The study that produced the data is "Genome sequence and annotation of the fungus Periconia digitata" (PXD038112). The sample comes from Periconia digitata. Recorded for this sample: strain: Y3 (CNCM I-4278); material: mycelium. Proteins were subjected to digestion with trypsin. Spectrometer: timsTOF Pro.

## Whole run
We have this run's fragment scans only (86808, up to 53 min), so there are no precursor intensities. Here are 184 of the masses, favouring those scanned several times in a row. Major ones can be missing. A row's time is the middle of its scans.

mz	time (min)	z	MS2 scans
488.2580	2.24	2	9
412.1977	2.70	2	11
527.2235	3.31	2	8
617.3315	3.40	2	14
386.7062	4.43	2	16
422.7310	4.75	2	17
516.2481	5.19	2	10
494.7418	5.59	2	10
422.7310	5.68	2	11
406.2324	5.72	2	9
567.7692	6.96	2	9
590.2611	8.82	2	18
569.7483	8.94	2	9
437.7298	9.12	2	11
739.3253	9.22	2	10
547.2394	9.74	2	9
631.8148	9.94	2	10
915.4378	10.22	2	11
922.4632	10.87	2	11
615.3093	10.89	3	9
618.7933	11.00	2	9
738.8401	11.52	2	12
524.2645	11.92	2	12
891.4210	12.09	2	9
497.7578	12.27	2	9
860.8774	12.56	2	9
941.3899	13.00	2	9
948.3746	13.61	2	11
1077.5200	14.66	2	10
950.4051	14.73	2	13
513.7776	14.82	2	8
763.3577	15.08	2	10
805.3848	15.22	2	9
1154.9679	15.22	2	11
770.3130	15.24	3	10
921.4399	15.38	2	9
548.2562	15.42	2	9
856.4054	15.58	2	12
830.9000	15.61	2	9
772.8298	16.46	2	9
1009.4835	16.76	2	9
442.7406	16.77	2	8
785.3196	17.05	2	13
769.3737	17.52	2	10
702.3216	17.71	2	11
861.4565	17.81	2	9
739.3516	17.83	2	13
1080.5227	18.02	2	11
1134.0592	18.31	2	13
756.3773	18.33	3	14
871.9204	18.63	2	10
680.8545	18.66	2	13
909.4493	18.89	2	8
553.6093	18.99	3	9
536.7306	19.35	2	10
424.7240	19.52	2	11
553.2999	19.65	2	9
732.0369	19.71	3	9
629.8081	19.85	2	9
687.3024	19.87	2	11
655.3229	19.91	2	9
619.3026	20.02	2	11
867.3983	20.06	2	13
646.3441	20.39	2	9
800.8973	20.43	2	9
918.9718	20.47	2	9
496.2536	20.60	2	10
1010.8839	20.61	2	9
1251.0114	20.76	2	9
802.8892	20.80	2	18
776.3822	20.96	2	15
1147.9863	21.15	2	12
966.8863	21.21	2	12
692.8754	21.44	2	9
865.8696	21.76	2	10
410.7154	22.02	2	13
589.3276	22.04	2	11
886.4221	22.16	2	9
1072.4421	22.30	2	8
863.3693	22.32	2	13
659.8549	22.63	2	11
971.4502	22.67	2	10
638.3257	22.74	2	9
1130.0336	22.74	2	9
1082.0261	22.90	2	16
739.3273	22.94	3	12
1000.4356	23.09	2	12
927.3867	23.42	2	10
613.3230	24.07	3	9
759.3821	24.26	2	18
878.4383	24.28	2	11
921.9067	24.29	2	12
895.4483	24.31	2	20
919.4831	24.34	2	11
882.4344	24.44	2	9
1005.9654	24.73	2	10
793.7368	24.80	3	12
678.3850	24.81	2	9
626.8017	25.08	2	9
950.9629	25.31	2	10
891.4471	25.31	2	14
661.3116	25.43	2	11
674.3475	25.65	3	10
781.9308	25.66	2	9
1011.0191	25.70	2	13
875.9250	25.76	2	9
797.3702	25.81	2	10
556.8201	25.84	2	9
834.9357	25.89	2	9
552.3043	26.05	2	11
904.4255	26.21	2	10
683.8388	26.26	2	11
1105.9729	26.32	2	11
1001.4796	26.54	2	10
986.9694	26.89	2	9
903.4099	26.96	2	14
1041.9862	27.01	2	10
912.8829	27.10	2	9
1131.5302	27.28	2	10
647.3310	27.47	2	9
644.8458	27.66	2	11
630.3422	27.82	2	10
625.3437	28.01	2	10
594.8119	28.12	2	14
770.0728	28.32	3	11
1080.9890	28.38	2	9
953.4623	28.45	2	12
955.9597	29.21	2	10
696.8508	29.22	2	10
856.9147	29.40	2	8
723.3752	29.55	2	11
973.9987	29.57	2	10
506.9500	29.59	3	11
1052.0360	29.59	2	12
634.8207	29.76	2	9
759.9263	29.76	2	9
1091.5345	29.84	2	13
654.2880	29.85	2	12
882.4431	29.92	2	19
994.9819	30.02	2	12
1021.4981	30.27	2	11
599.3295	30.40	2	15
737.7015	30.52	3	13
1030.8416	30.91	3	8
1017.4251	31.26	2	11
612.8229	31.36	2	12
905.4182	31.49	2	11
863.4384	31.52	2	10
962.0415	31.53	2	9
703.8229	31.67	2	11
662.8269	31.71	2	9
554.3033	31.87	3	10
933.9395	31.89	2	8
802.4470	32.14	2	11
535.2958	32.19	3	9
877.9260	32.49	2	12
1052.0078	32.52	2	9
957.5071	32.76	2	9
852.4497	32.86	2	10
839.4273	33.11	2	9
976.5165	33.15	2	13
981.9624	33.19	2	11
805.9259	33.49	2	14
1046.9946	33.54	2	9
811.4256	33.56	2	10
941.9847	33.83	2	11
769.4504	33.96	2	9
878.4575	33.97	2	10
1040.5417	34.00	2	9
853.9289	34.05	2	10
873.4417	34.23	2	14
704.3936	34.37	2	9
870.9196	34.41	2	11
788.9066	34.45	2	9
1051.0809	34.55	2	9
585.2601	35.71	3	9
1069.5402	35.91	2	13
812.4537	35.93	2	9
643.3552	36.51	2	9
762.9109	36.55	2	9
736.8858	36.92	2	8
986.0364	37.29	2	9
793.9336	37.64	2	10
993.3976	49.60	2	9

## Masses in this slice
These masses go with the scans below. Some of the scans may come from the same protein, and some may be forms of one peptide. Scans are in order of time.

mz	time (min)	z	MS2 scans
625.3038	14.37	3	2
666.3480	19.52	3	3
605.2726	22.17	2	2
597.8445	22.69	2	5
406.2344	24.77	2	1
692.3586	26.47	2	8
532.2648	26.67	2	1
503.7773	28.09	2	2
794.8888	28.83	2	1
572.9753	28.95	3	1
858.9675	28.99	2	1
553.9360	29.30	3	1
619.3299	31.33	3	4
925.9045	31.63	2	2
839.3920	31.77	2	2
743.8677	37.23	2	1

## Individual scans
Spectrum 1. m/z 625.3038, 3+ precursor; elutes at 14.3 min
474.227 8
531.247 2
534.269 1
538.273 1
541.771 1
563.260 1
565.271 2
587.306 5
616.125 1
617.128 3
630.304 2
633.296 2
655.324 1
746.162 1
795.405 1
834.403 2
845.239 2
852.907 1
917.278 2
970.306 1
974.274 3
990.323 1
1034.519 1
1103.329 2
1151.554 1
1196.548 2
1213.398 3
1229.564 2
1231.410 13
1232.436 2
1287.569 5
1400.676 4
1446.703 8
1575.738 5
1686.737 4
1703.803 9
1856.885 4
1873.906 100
Candidate: AVQEHIDATNAHLPSDR (confident)
From: Fatty acid synthase subunit beta (PDIGIT_LOCUS13349, A0A9W4UNV6)
Peak identities:
- 1873.91: precursor+
- 1703.80: y15+
- 474.23: y4+
- 1446.70: y13+
- 1575.74: y14+
- 587.31: y5+
- 1686.74: y15-NH3+
- 1400.68: b13+
- 1196.55: y11+
- 531.25: b10-H2O++
- 565.27: b5+
- 655.32: y12++
- 795.41: y7+

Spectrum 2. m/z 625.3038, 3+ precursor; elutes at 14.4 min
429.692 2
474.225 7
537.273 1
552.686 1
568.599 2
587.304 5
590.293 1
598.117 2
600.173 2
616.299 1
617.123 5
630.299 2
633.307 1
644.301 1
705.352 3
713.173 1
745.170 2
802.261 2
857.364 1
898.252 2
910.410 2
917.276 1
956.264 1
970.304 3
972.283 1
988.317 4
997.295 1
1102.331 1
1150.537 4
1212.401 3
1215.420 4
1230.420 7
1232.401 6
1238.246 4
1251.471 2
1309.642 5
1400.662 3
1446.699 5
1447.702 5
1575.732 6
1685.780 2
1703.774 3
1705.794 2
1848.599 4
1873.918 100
The same precursor as scan 1 and at about the same time. Recurring here: scan 1's b13+, y4+, y5+, y13+, y14+ and y15+.
Candidate: AVQEHIDATNAHLPSDR (fairly confident)
From: Fatty acid synthase subunit beta (PDIGIT_LOCUS13349, A0A9W4UNV6)
Peak identities:
- 474.23: y4+
- 1575.73: y14+
- 1447.70: y13+ isotope
- 587.30: y5+
- 1446.70: y13+
- 1309.64: y12+
- 1150.54: b11+
- 1703.77: y15+
- 1400.66: b13+
- 1685.78: y15-H2O+
- 568.60: y15+++
- 644.30: b12++

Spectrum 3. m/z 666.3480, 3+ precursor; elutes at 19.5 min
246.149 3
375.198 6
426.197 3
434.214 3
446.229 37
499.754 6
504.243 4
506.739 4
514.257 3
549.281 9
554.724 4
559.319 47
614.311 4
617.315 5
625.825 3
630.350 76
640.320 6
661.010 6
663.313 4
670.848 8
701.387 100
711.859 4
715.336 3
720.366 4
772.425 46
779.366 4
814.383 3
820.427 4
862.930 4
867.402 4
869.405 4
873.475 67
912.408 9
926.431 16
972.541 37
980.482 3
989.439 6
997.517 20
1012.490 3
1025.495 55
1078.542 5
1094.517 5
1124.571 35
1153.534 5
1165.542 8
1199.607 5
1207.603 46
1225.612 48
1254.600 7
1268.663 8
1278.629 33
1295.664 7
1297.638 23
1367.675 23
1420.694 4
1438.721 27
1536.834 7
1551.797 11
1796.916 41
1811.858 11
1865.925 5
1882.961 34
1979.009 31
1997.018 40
Candidate: LSGTTGHSQGVVTAAAIAEAR (confident)
From: Fatty acid synthase subunit beta (PDIGIT_LOCUS13349, A0A9W4UNV6)
Peak identities:
- 701.39: y7+
- 630.35: y6+
- 873.48: y9+
- 1025.50: b11+
- 1225.61: b13+
- 559.32: y5+
- 772.43: y8+
- 1207.60: b13-H2O+
- 1796.92: y19+
- 1997.02: precursor+
- 972.54: y10+
- 446.23: y4+
- 1124.57: b12+
- 1278.63: b14-H2O+
- 1438.72: b16+
- 1367.68: b15+
- 926.43: b10+
- 1551.80: b17+
- 375.20: y3+
- 640.32: b14-NH3++
- 1865.93: y20-H2O+
- 869.41: b9+
- 1420.69: b16-H2O+
- 504.24: b11-H2O++
- 426.20: b9-H2O++

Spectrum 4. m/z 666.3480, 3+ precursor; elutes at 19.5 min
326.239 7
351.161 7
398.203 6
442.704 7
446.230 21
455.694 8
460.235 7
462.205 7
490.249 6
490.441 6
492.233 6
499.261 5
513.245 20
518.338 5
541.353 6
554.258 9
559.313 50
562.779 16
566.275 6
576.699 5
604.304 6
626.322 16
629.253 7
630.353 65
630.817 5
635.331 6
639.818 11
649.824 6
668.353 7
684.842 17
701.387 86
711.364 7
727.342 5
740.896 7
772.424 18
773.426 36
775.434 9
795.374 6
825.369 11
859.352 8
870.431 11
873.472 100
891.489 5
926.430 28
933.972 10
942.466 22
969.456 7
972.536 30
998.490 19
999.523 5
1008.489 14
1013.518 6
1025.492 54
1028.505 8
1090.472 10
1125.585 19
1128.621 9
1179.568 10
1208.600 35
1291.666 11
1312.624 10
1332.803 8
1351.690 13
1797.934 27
The same precursor as scan 3 and at about the same time. Shared peaks include scan 3's b11+, y4+, y5+, y6+, y7+, y8+, y9+ and y10+.
Candidate: LSGTTGHSQGVVTAAAIAEAR (confident)
From: Fatty acid synthase subunit beta (PDIGIT_LOCUS13349, A0A9W4UNV6)
Peak identities:
- 873.47: y9+
- 701.39: y7+
- 630.35: y6+
- 1025.49: b11+
- 559.31: y5+
- 1208.60: b13-NH3+
- 972.54: y10+
- 926.43: b10+
- 942.47: y20++
- 446.23: y4+
- 513.25: b11++
- 772.42: y8+
- 562.78: b12++
- 639.82: b14-H2O++
- 870.43: y18++
- 933.97: y20-NH3++
- 1128.62: y12+
- 554.26: b12-NH3++
- 460.24: b5+
- 740.90: y15++
- 604.30: b13-H2O++

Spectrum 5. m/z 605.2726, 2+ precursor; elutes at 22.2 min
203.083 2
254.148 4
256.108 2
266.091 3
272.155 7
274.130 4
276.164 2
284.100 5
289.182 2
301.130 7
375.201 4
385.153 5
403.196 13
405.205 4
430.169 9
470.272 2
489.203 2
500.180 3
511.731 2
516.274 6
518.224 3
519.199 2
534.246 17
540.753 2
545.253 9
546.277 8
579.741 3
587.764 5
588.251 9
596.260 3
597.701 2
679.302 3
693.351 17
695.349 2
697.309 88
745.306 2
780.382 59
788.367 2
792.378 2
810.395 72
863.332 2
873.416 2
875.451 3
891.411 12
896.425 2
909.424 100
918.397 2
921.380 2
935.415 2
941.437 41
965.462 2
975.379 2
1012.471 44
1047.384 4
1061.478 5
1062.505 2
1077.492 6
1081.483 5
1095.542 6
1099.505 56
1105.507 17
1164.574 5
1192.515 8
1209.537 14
Candidate: NWESFEQAAK (fairly confident)
From: Fatty acid synthase subunit beta (PDIGIT_LOCUS13349, A0A9W4UNV6)
Peak identities:
- 909.42: y8+
- 780.38: y7+
- 693.35: y6+
- 1209.54: precursor+
- 891.41: y8-H2O+
- 430.17: b3+
- 272.16: y3-NH3+
- 301.13: b2+
- 1077.49: y9-H2O+
- 284.10: b2-NH3+
- 975.38: b8-NH3+
- 289.18: y3+

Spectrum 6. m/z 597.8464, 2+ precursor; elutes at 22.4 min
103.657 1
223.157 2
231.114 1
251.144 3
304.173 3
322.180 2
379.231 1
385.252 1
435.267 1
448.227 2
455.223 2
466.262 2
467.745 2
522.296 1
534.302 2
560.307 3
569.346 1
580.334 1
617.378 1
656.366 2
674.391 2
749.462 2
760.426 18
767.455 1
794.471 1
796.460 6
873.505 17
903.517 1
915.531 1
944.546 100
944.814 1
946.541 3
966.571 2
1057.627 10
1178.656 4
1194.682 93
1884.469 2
Candidate: HIAISLINSAR (confident)
From: Fatty acid synthase subunit beta (PDIGIT_LOCUS13349, A0A9W4UNV6)
Peak identities:
- 944.55: y9+
- 1194.68: precursor+
- 760.43: y7+
- 873.51: y8+
- 1057.63: y10+
- 304.17: b3-H2O+
- 560.31: y5+
- 251.14: b2+
- 223.16: a2+
- 656.37: y6-NH3+
- 322.18: b3+
- 466.26: b9-H2O++
- 435.27: b4+
- 522.30: b5+
- 617.38: b6-H2O+

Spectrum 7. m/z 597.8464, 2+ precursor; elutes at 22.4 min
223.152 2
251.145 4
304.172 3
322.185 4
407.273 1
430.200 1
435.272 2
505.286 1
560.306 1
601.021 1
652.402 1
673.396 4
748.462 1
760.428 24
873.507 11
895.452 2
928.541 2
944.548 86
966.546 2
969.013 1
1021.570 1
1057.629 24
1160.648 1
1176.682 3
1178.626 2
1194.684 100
Same precursor as scan 6 and at about the same time. Recurring here: that scan's b2+, b3+, b4+, y5+, y7+, y8+, y9+ and y10+.
Candidate: HIAISLINSAR (confident)
From: Fatty acid synthase subunit beta (PDIGIT_LOCUS13349, A0A9W4UNV6)
Peak identities:
- 1194.68: precursor+
- 944.55: y9+
- 760.43: y7+
- 1057.63: y10+
- 873.51: y8+
- 673.40: y6+
- 322.19: b3+
- 251.15: b2+
- 304.17: b3-H2O+
- 223.15: a2+
- 435.27: b4+
- 407.27: a4+
- 748.46: b7+
- 560.31: y5+
- 430.20: y4-NH3+

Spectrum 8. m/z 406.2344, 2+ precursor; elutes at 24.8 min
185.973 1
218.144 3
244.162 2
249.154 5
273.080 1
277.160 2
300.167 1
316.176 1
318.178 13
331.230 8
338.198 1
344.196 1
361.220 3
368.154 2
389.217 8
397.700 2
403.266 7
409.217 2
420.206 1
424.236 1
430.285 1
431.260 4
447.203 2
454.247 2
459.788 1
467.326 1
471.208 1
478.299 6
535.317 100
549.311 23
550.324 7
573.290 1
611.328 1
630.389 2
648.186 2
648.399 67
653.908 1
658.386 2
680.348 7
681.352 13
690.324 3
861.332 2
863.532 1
Candidate: YLGFIAK (confident)
From: Fatty acid synthase subunit beta (PDIGIT_LOCUS13349, A0A9W4UNV6)
Peak identities:
- 535.32: y5+
- 648.40: y6+
- 318.18: int LGF
- 331.23: y3+
- 478.30: y4+
- 249.15: a2+
- 431.26: int LGFI
- 218.14: y2+

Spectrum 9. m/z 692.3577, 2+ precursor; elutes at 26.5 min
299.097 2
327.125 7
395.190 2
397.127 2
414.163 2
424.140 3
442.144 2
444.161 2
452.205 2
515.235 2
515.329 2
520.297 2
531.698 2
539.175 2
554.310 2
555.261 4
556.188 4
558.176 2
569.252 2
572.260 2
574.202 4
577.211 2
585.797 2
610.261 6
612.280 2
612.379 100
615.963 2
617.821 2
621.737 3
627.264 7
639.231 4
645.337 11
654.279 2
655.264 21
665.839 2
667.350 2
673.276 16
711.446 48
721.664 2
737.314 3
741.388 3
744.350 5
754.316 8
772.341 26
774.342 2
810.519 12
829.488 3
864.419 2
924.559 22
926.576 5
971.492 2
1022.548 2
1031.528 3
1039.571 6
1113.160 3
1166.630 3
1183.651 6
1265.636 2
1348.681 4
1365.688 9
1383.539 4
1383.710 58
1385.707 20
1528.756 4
Candidate: EAGSDNVVPQLVR (confident)
From: Fatty acid synthase subunit beta (PDIGIT_LOCUS13349, A0A9W4UNV6)
Peak identities:
- 612.38: y5+
- 1383.71: precursor+
- 711.45: y6+
- 772.34: b8+
- 924.56: y8+
- 655.26: b7-H2O+
- 673.28: b7+
- 810.52: y7+
- 327.13: b4-H2O+
- 1039.57: y9+
- 1183.65: y11+
- 744.35: a8+
- 574.20: b6+
- 1166.63: y11-NH3+
- 1022.55: y9-NH3+
- 515.33: y4+
- 520.30: y9++

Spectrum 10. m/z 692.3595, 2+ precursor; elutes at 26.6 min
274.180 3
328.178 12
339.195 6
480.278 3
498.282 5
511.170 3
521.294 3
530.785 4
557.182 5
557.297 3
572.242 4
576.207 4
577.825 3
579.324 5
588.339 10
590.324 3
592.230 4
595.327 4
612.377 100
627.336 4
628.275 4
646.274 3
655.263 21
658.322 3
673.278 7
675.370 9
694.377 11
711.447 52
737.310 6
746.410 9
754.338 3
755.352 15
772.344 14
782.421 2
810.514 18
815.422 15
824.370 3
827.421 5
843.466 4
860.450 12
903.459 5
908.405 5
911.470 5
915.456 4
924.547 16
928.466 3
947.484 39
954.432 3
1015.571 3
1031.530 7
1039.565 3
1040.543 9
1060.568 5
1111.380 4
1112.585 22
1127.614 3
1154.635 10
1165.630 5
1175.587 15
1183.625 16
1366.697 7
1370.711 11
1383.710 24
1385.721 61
The same precursor as scan 9 and at about the same time. The peaks in common include scan 9's b7+, b8+, y5+, y6+, y7+, y8+, y9+ and y11+.
Candidate: EAGSDNVVPQLVR (fairly confident)
From: Fatty acid synthase subunit beta (PDIGIT_LOCUS13349, A0A9W4UNV6)
Peak identities:
- 612.38: y5+
- 711.45: y6+
- 1383.71: precursor+
- 655.26: b7-H2O+
- 810.51: y7+
- 924.55: y8+
- 1183.63: y11+
- 772.34: b8+
- 673.28: b7+
- 557.18: b6-NH3+
- 1165.63: y11-H2O+
- 1039.57: y9+
- 754.34: b8-H2O+
- 274.18: y2+

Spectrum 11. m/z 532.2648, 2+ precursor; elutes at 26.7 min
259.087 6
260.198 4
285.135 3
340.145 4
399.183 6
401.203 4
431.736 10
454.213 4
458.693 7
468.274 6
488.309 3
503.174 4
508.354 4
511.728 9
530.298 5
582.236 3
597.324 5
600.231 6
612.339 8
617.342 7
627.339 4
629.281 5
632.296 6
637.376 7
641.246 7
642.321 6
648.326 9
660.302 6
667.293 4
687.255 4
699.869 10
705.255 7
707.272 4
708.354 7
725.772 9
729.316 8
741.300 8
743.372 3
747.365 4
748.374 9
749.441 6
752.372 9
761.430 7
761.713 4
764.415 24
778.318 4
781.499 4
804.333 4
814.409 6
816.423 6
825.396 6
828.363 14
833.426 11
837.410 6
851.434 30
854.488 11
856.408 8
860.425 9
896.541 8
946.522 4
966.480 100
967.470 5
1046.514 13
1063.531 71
Candidate: PDSFEEVLK (confident)
From: Fatty acid synthase subunit beta (PDIGIT_LOCUS13349, A0A9W4UNV6)
Peak identities:
- 966.48: y8+
- 1063.53: precursor+
- 851.43: y7+
- 764.42: y6+
- 833.43: y7-H2O+
- 617.34: y5+
- 705.26: b6+
- 687.26: b6-H2O+
- 260.20: y2+
- 804.33: b7+
- 488.31: y4+

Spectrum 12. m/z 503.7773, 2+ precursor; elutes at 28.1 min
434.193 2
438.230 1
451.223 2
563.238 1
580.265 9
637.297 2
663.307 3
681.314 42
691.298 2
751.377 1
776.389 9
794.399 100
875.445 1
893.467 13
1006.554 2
Candidate: LVLTEFER (confident)
From: Fatty acid synthase subunit beta (PDIGIT_LOCUS13349, A0A9W4UNV6)
Peak identities:
- 794.40: y6+
- 681.31: y5+
- 893.47: y7+
- 580.27: y4+
- 776.39: y6-H2O+
- 663.31: y5-H2O+
- 451.22: y3+
- 1006.55: precursor+
- 434.19: y3-NH3+
- 438.23: y7-H2O++
- 875.45: y7-H2O+
- 563.24: y4-NH3+

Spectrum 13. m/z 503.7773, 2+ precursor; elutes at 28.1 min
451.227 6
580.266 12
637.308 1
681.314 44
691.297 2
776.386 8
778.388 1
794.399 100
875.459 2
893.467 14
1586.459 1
Same precursor as scan 12 and at about the same time. The peaks in common include that scan's y3+, y4+, y5+, y6+ and y7+.
Candidate: LVLTEFER (confident)
From: Fatty acid synthase subunit beta (PDIGIT_LOCUS13349, A0A9W4UNV6)
Peak identities:
- 794.40: y6+
- 681.31: y5+
- 893.47: y7+
- 580.27: y4+
- 776.39: y6-H2O+
- 451.23: y3+
- 875.46: y7-H2O+

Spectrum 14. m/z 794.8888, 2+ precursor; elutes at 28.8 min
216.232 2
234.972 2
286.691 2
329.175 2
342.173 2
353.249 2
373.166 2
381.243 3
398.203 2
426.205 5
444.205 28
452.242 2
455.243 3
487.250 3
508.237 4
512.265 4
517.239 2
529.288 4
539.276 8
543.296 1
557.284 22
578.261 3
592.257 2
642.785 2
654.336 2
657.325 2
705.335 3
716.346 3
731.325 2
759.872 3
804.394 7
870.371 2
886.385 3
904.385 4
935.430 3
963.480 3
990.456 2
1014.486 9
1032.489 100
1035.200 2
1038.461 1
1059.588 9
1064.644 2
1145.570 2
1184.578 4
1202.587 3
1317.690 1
Candidate: ASDLGIPMFNTHTGK (confident)
From: Fatty acid synthase subunit beta (PDIGIT_LOCUS13349, A0A9W4UNV6)
Peak identities:
- 1032.49: y9+
- 444.21: b5+
- 557.28: b6+
- 1014.49: y9-H2O+
- 539.28: b6-H2O+
- 804.39: y7+
- 1184.58: y11-H2O+
- 508.24: y9-NH3++
- 935.43: y8+
- 381.24: int LGIP
- 1202.59: y11+
- 1145.57: y10+
- 654.34: b7+
- 373.17: int SDLG
- 657.33: y6+

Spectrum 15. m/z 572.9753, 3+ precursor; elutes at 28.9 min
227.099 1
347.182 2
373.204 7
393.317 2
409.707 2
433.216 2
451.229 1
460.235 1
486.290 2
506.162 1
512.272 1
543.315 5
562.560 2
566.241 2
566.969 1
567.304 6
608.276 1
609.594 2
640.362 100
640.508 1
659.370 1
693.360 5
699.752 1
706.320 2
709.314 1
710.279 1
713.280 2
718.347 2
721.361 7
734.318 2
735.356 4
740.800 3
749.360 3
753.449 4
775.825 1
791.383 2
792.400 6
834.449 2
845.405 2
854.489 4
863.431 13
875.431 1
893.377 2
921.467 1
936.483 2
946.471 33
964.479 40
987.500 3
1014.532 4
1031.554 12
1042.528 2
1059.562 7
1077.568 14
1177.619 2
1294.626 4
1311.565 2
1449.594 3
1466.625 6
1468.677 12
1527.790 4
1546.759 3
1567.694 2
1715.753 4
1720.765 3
Candidate: GNEVHALAATLPGIPEK (confident)
From: Fatty acid synthase subunit beta (PDIGIT_LOCUS13349, A0A9W4UNV6)
Peak identities:
- 640.36: y6+
- 964.48: b10+
- 946.47: b10-H2O+
- 1077.57: b11+
- 863.43: b9+
- 1059.56: b11-H2O+
- 373.20: y3+
- 721.36: b7+
- 792.40: b8+
- 567.30: precursor-NH3+++
- 543.32: y5+
- 693.36: a7+
- 753.45: y7+
- 854.49: y8+
- 486.29: y4+
- 936.48: a10+
- 566.97: precursor-H2O+++
- 659.37: y13++
- 608.28: b6+

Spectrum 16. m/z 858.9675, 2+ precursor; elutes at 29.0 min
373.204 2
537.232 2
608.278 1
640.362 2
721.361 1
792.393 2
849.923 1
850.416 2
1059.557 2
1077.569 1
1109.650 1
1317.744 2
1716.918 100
The same neutral mass as scan 15, at another charge and at about the same time. Shared peaks include that scan's b6+, b7+, b8+, b11+, y3+ and y6+.
Candidate: GNEVHALAATLPGIPEK (fairly confident)
From: Fatty acid synthase subunit beta (PDIGIT_LOCUS13349, A0A9W4UNV6)
Peak identities:
- 1716.92: precursor+
- 640.36: y6+
- 1317.74: y13+
- 792.39: b8+
- 537.23: b5+
- 373.20: y3+
- 1059.56: b11-H2O+
- 1077.57: b11+
- 721.36: b7+
- 1109.65: y11+
- 608.28: b6+

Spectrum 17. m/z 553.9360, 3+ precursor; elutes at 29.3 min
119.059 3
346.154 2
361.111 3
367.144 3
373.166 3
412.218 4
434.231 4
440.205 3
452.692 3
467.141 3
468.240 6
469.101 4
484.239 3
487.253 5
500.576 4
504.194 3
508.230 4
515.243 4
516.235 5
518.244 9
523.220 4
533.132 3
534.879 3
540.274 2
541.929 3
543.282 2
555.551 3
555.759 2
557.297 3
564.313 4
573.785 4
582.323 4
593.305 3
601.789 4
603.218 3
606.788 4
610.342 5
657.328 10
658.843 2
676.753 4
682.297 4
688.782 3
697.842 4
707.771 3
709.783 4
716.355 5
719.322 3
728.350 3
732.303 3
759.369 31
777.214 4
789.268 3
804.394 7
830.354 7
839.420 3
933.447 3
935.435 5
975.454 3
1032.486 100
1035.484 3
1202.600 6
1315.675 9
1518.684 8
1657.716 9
Compared with scan 14, this peptide measures about 71.02 Da heavier. The peaks in common include scan 14's y6+, y7+, y8+, y9+ and y11+.
Candidate: AASDLGIPMFNTHTGK (confident)
From: Fatty acid synthase subunit beta (PDIGIT_LOCUS13349, A0A9W4UNV6)
Peak identities:
- 1032.49: y9+
- 759.37: y14++
- 657.33: y6+
- 1315.68: y12+
- 804.39: y7+
- 1202.60: y11+
- 935.44: y8+
- 515.24: b6+
- 508.23: y9-NH3++
- 543.28: y5+

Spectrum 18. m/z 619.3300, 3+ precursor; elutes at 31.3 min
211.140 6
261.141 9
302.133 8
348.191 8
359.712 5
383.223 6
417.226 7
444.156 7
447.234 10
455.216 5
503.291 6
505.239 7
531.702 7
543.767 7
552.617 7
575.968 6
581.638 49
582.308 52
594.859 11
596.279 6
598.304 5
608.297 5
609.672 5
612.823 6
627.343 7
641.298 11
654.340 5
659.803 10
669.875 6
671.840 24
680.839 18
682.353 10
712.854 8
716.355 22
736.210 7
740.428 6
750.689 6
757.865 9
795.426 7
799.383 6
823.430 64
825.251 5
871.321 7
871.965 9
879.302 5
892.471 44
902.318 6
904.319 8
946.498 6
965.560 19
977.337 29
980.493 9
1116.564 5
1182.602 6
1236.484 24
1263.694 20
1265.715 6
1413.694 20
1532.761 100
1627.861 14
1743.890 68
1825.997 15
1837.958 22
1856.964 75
Candidate: LPITAPFHSPYLAEATK (confident)
From: Fatty acid synthase subunit beta (PDIGIT_LOCUS13349, A0A9W4UNV6)
Peak identities:
- 1532.76: y14+
- 823.43: y15++
- 581.64: y16+++
- 892.47: y8+
- 671.84: y12-H2O++
- 716.36: y13++
- 1413.69: y13-H2O+
- 680.84: y12++
- 1627.86: y15-H2O+
- 871.97: y16++
- 757.87: y14-H2O++
- 302.13: int EAT
- 348.19: int YLA
- 627.34: int PITAPF
- 795.43: y7+
- 612.82: b11++
- 211.14: b2+
- 740.43: b7+
- 946.50: b9-H2O+
- 383.22: int PITA
- 1116.56: y10+

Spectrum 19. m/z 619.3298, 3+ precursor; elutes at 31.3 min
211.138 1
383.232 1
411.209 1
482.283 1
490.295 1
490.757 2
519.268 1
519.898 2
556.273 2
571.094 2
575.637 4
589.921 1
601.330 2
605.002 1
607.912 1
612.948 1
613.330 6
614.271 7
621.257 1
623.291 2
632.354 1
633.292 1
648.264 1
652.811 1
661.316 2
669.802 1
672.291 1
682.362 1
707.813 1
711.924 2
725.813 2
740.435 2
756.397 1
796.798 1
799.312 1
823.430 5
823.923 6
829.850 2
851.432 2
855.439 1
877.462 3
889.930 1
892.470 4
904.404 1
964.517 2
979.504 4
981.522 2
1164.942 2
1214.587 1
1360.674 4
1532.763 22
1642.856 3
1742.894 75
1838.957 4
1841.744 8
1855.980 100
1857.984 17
The same precursor as scan 18 and at about the same time. Shared peaks include scan 18's b7+, y8+, y14+ and y15++.
Candidate: LPITAPFHSPYLAEATK (confident)
From: Fatty acid synthase subunit beta (PDIGIT_LOCUS13349, A0A9W4UNV6)
Peak identities:
- 1855.98: precursor+
- 1742.89: y16+
- 1532.76: y14+
- 613.33: precursor-H2O+++
- 823.43: y15++
- 1360.67: y12+
- 892.47: y8+
- 979.50: y9+
- 964.52: b9+
- 740.44: b7+
- 632.35: y6+
- 519.27: y5+
- 855.44: b16++

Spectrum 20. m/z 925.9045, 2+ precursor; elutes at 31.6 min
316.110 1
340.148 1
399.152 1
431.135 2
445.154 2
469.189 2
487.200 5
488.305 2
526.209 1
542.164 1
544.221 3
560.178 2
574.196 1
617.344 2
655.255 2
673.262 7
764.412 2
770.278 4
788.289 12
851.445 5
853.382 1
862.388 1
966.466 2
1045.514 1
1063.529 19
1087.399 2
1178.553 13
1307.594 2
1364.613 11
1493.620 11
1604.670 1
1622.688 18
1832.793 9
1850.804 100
Relative to scan 11, this peptide measures about 787.28 Da heavier. The peaks in common include that scan's y4+, y5+, y6+, y7+ and y8+.
Candidate: EVEEGEDPDSFEEVLK (confident)
From: Fatty acid synthase subunit beta (PDIGIT_LOCUS13349, A0A9W4UNV6)
Peak identities:
- 1850.80: precursor+
- 1063.53: y9+
- 1622.69: y14+
- 1178.55: y10+
- 788.29: b7+
- 1364.61: y12+
- 673.26: b6+
- 487.20: b4+
- 851.45: y7+
- 770.28: b7-H2O+
- 544.22: b5+
- 431.14: int EGED
- 764.41: y6+
- 469.19: b4-H2O+
- 655.26: b6-H2O+
- 488.31: y4+
- 966.47: y8+
- 445.15: int EEGE
- 617.34: y5+
- 1087.40: b10+
- 1307.59: y11+
- 1045.51: y9-H2O+
- 526.21: b5-H2O+
- 316.11: int EEG
- 340.15: b3-H2O+

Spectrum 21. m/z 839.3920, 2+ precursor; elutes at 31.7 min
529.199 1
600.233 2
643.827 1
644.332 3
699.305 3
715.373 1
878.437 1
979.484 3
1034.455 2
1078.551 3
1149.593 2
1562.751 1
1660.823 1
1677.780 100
Candidate: DFEHAVTYAPDWVK (confident)
From: Fatty acid synthase subunit beta (PDIGIT_LOCUS13349, A0A9W4UNV6)
Peak identities:
- 1677.78: precursor+
- 979.48: y8+
- 644.33: y5+
- 1078.55: y9+
- 699.31: b6+
- 1149.59: y10+
- 600.23: b5+
- 1034.46: b9+
- 878.44: y7+
- 529.20: b4+
- 643.83: y11++
- 1562.75: y13+
- 715.37: y6+

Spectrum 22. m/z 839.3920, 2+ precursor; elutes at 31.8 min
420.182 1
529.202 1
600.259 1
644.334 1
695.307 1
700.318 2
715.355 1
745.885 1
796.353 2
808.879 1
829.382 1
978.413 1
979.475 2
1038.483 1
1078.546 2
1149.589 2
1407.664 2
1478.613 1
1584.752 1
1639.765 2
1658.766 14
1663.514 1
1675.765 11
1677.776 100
The same precursor as scan 21 and at about the same time. Shared peaks include scan 21's b4+, y5+, y8+, y9+ and y10+.
Candidate: DFEHAVTYAPDWVK (fairly confident)
From: Fatty acid synthase subunit beta (PDIGIT_LOCUS13349, A0A9W4UNV6)
Peak identities:
- 1677.78: precursor+
- 1149.59: y10+
- 979.48: y8+
- 1078.55: y9+
- 529.20: b4+
- 644.33: y5+

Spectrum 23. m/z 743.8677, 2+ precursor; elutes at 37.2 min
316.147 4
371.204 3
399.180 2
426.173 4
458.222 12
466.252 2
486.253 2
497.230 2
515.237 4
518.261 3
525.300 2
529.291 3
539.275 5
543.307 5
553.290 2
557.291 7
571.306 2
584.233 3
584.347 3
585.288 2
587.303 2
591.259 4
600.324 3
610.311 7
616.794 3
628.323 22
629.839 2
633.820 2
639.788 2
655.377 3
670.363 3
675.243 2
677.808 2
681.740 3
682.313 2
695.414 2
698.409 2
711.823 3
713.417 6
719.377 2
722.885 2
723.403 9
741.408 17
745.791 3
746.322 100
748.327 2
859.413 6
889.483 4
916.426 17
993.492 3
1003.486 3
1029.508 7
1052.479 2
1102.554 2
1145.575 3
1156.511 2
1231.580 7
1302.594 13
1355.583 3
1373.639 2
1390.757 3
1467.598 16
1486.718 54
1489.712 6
Candidate: IAASDLGIPMFNTH (confident)
From: Fatty acid synthase subunit beta (PDIGIT_LOCUS13349, A0A9W4UNV6)
Peak identities:
- 746.32: y6+
- 1486.72: precursor+
- 628.32: b7+
- 916.43: y8+
- 741.41: b8+
- 1302.59: y12+
- 458.22: b5+
- 723.40: b8-H2O+
- 1029.51: y9+
- 610.31: b7-H2O+
- 1231.58: y11+
- 713.42: a8+
- 859.41: y7+
- 543.31: a6+
- 316.15: int SDL
- 1373.64: y13+
- 571.31: b6+
- 553.29: b6-H2O+

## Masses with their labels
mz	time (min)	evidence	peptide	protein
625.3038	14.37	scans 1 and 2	AVQEHIDATNAHLPSDR	Fatty acid synthase subunit beta (A0A9W4UNV6)
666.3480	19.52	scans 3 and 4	LSGTTGHSQGVVTAAAIAEAR	Fatty acid synthase subunit beta (A0A9W4UNV6)
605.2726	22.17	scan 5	NWESFEQAAK	Fatty acid synthase subunit beta (A0A9W4UNV6)
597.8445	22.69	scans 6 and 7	HIAISLINSAR	Fatty acid synthase subunit beta (A0A9W4UNV6)
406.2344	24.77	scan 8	YLGFIAK	Fatty acid synthase subunit beta (A0A9W4UNV6)
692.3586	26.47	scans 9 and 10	EAGSDNVVPQLVR	Fatty acid synthase subunit beta (A0A9W4UNV6)
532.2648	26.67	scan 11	PDSFEEVLK	Fatty acid synthase subunit beta (A0A9W4UNV6)
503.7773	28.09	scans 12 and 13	LVLTEFER	Fatty acid synthase subunit beta (A0A9W4UNV6)
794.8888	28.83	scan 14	ASDLGIPMFNTHTGK	Fatty acid synthase subunit beta (A0A9W4UNV6)
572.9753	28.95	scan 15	GNEVHALAATLPGIPEK	Fatty acid synthase subunit beta (A0A9W4UNV6)
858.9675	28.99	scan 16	GNEVHALAATLPGIPEK	Fatty acid synthase subunit beta (A0A9W4UNV6)
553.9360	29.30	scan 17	AASDLGIPMFNTHTGK	Fatty acid synthase subunit beta (A0A9W4UNV6)
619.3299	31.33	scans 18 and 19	LPITAPFHSPYLAEATK	Fatty acid synthase subunit beta (A0A9W4UNV6)
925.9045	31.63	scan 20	EVEEGEDPDSFEEVLK	Fatty acid synthase subunit beta (A0A9W4UNV6)
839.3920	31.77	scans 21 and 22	DFEHAVTYAPDWVK	Fatty acid synthase subunit beta (A0A9W4UNV6)
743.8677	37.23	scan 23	IAASDLGIPMFNTH	Fatty acid synthase subunit beta (A0A9W4UNV6)

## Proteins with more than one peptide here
- Scans 1, 2, 3, 4, 5, 6, 7, 8, 9, 10, 11, 12, 13, 14, 15, 16, 17, 18, 19, 20, 21, 22 and 23: 15 peptides of Fatty acid synthase subunit beta (PDIGIT_LOCUS13349, A0A9W4UNV6). These scans cover residues 77-107, 112-128, 275-305, 356-383, 429-445, 456-472, 476-488 and 558-571 of its 2084 residues.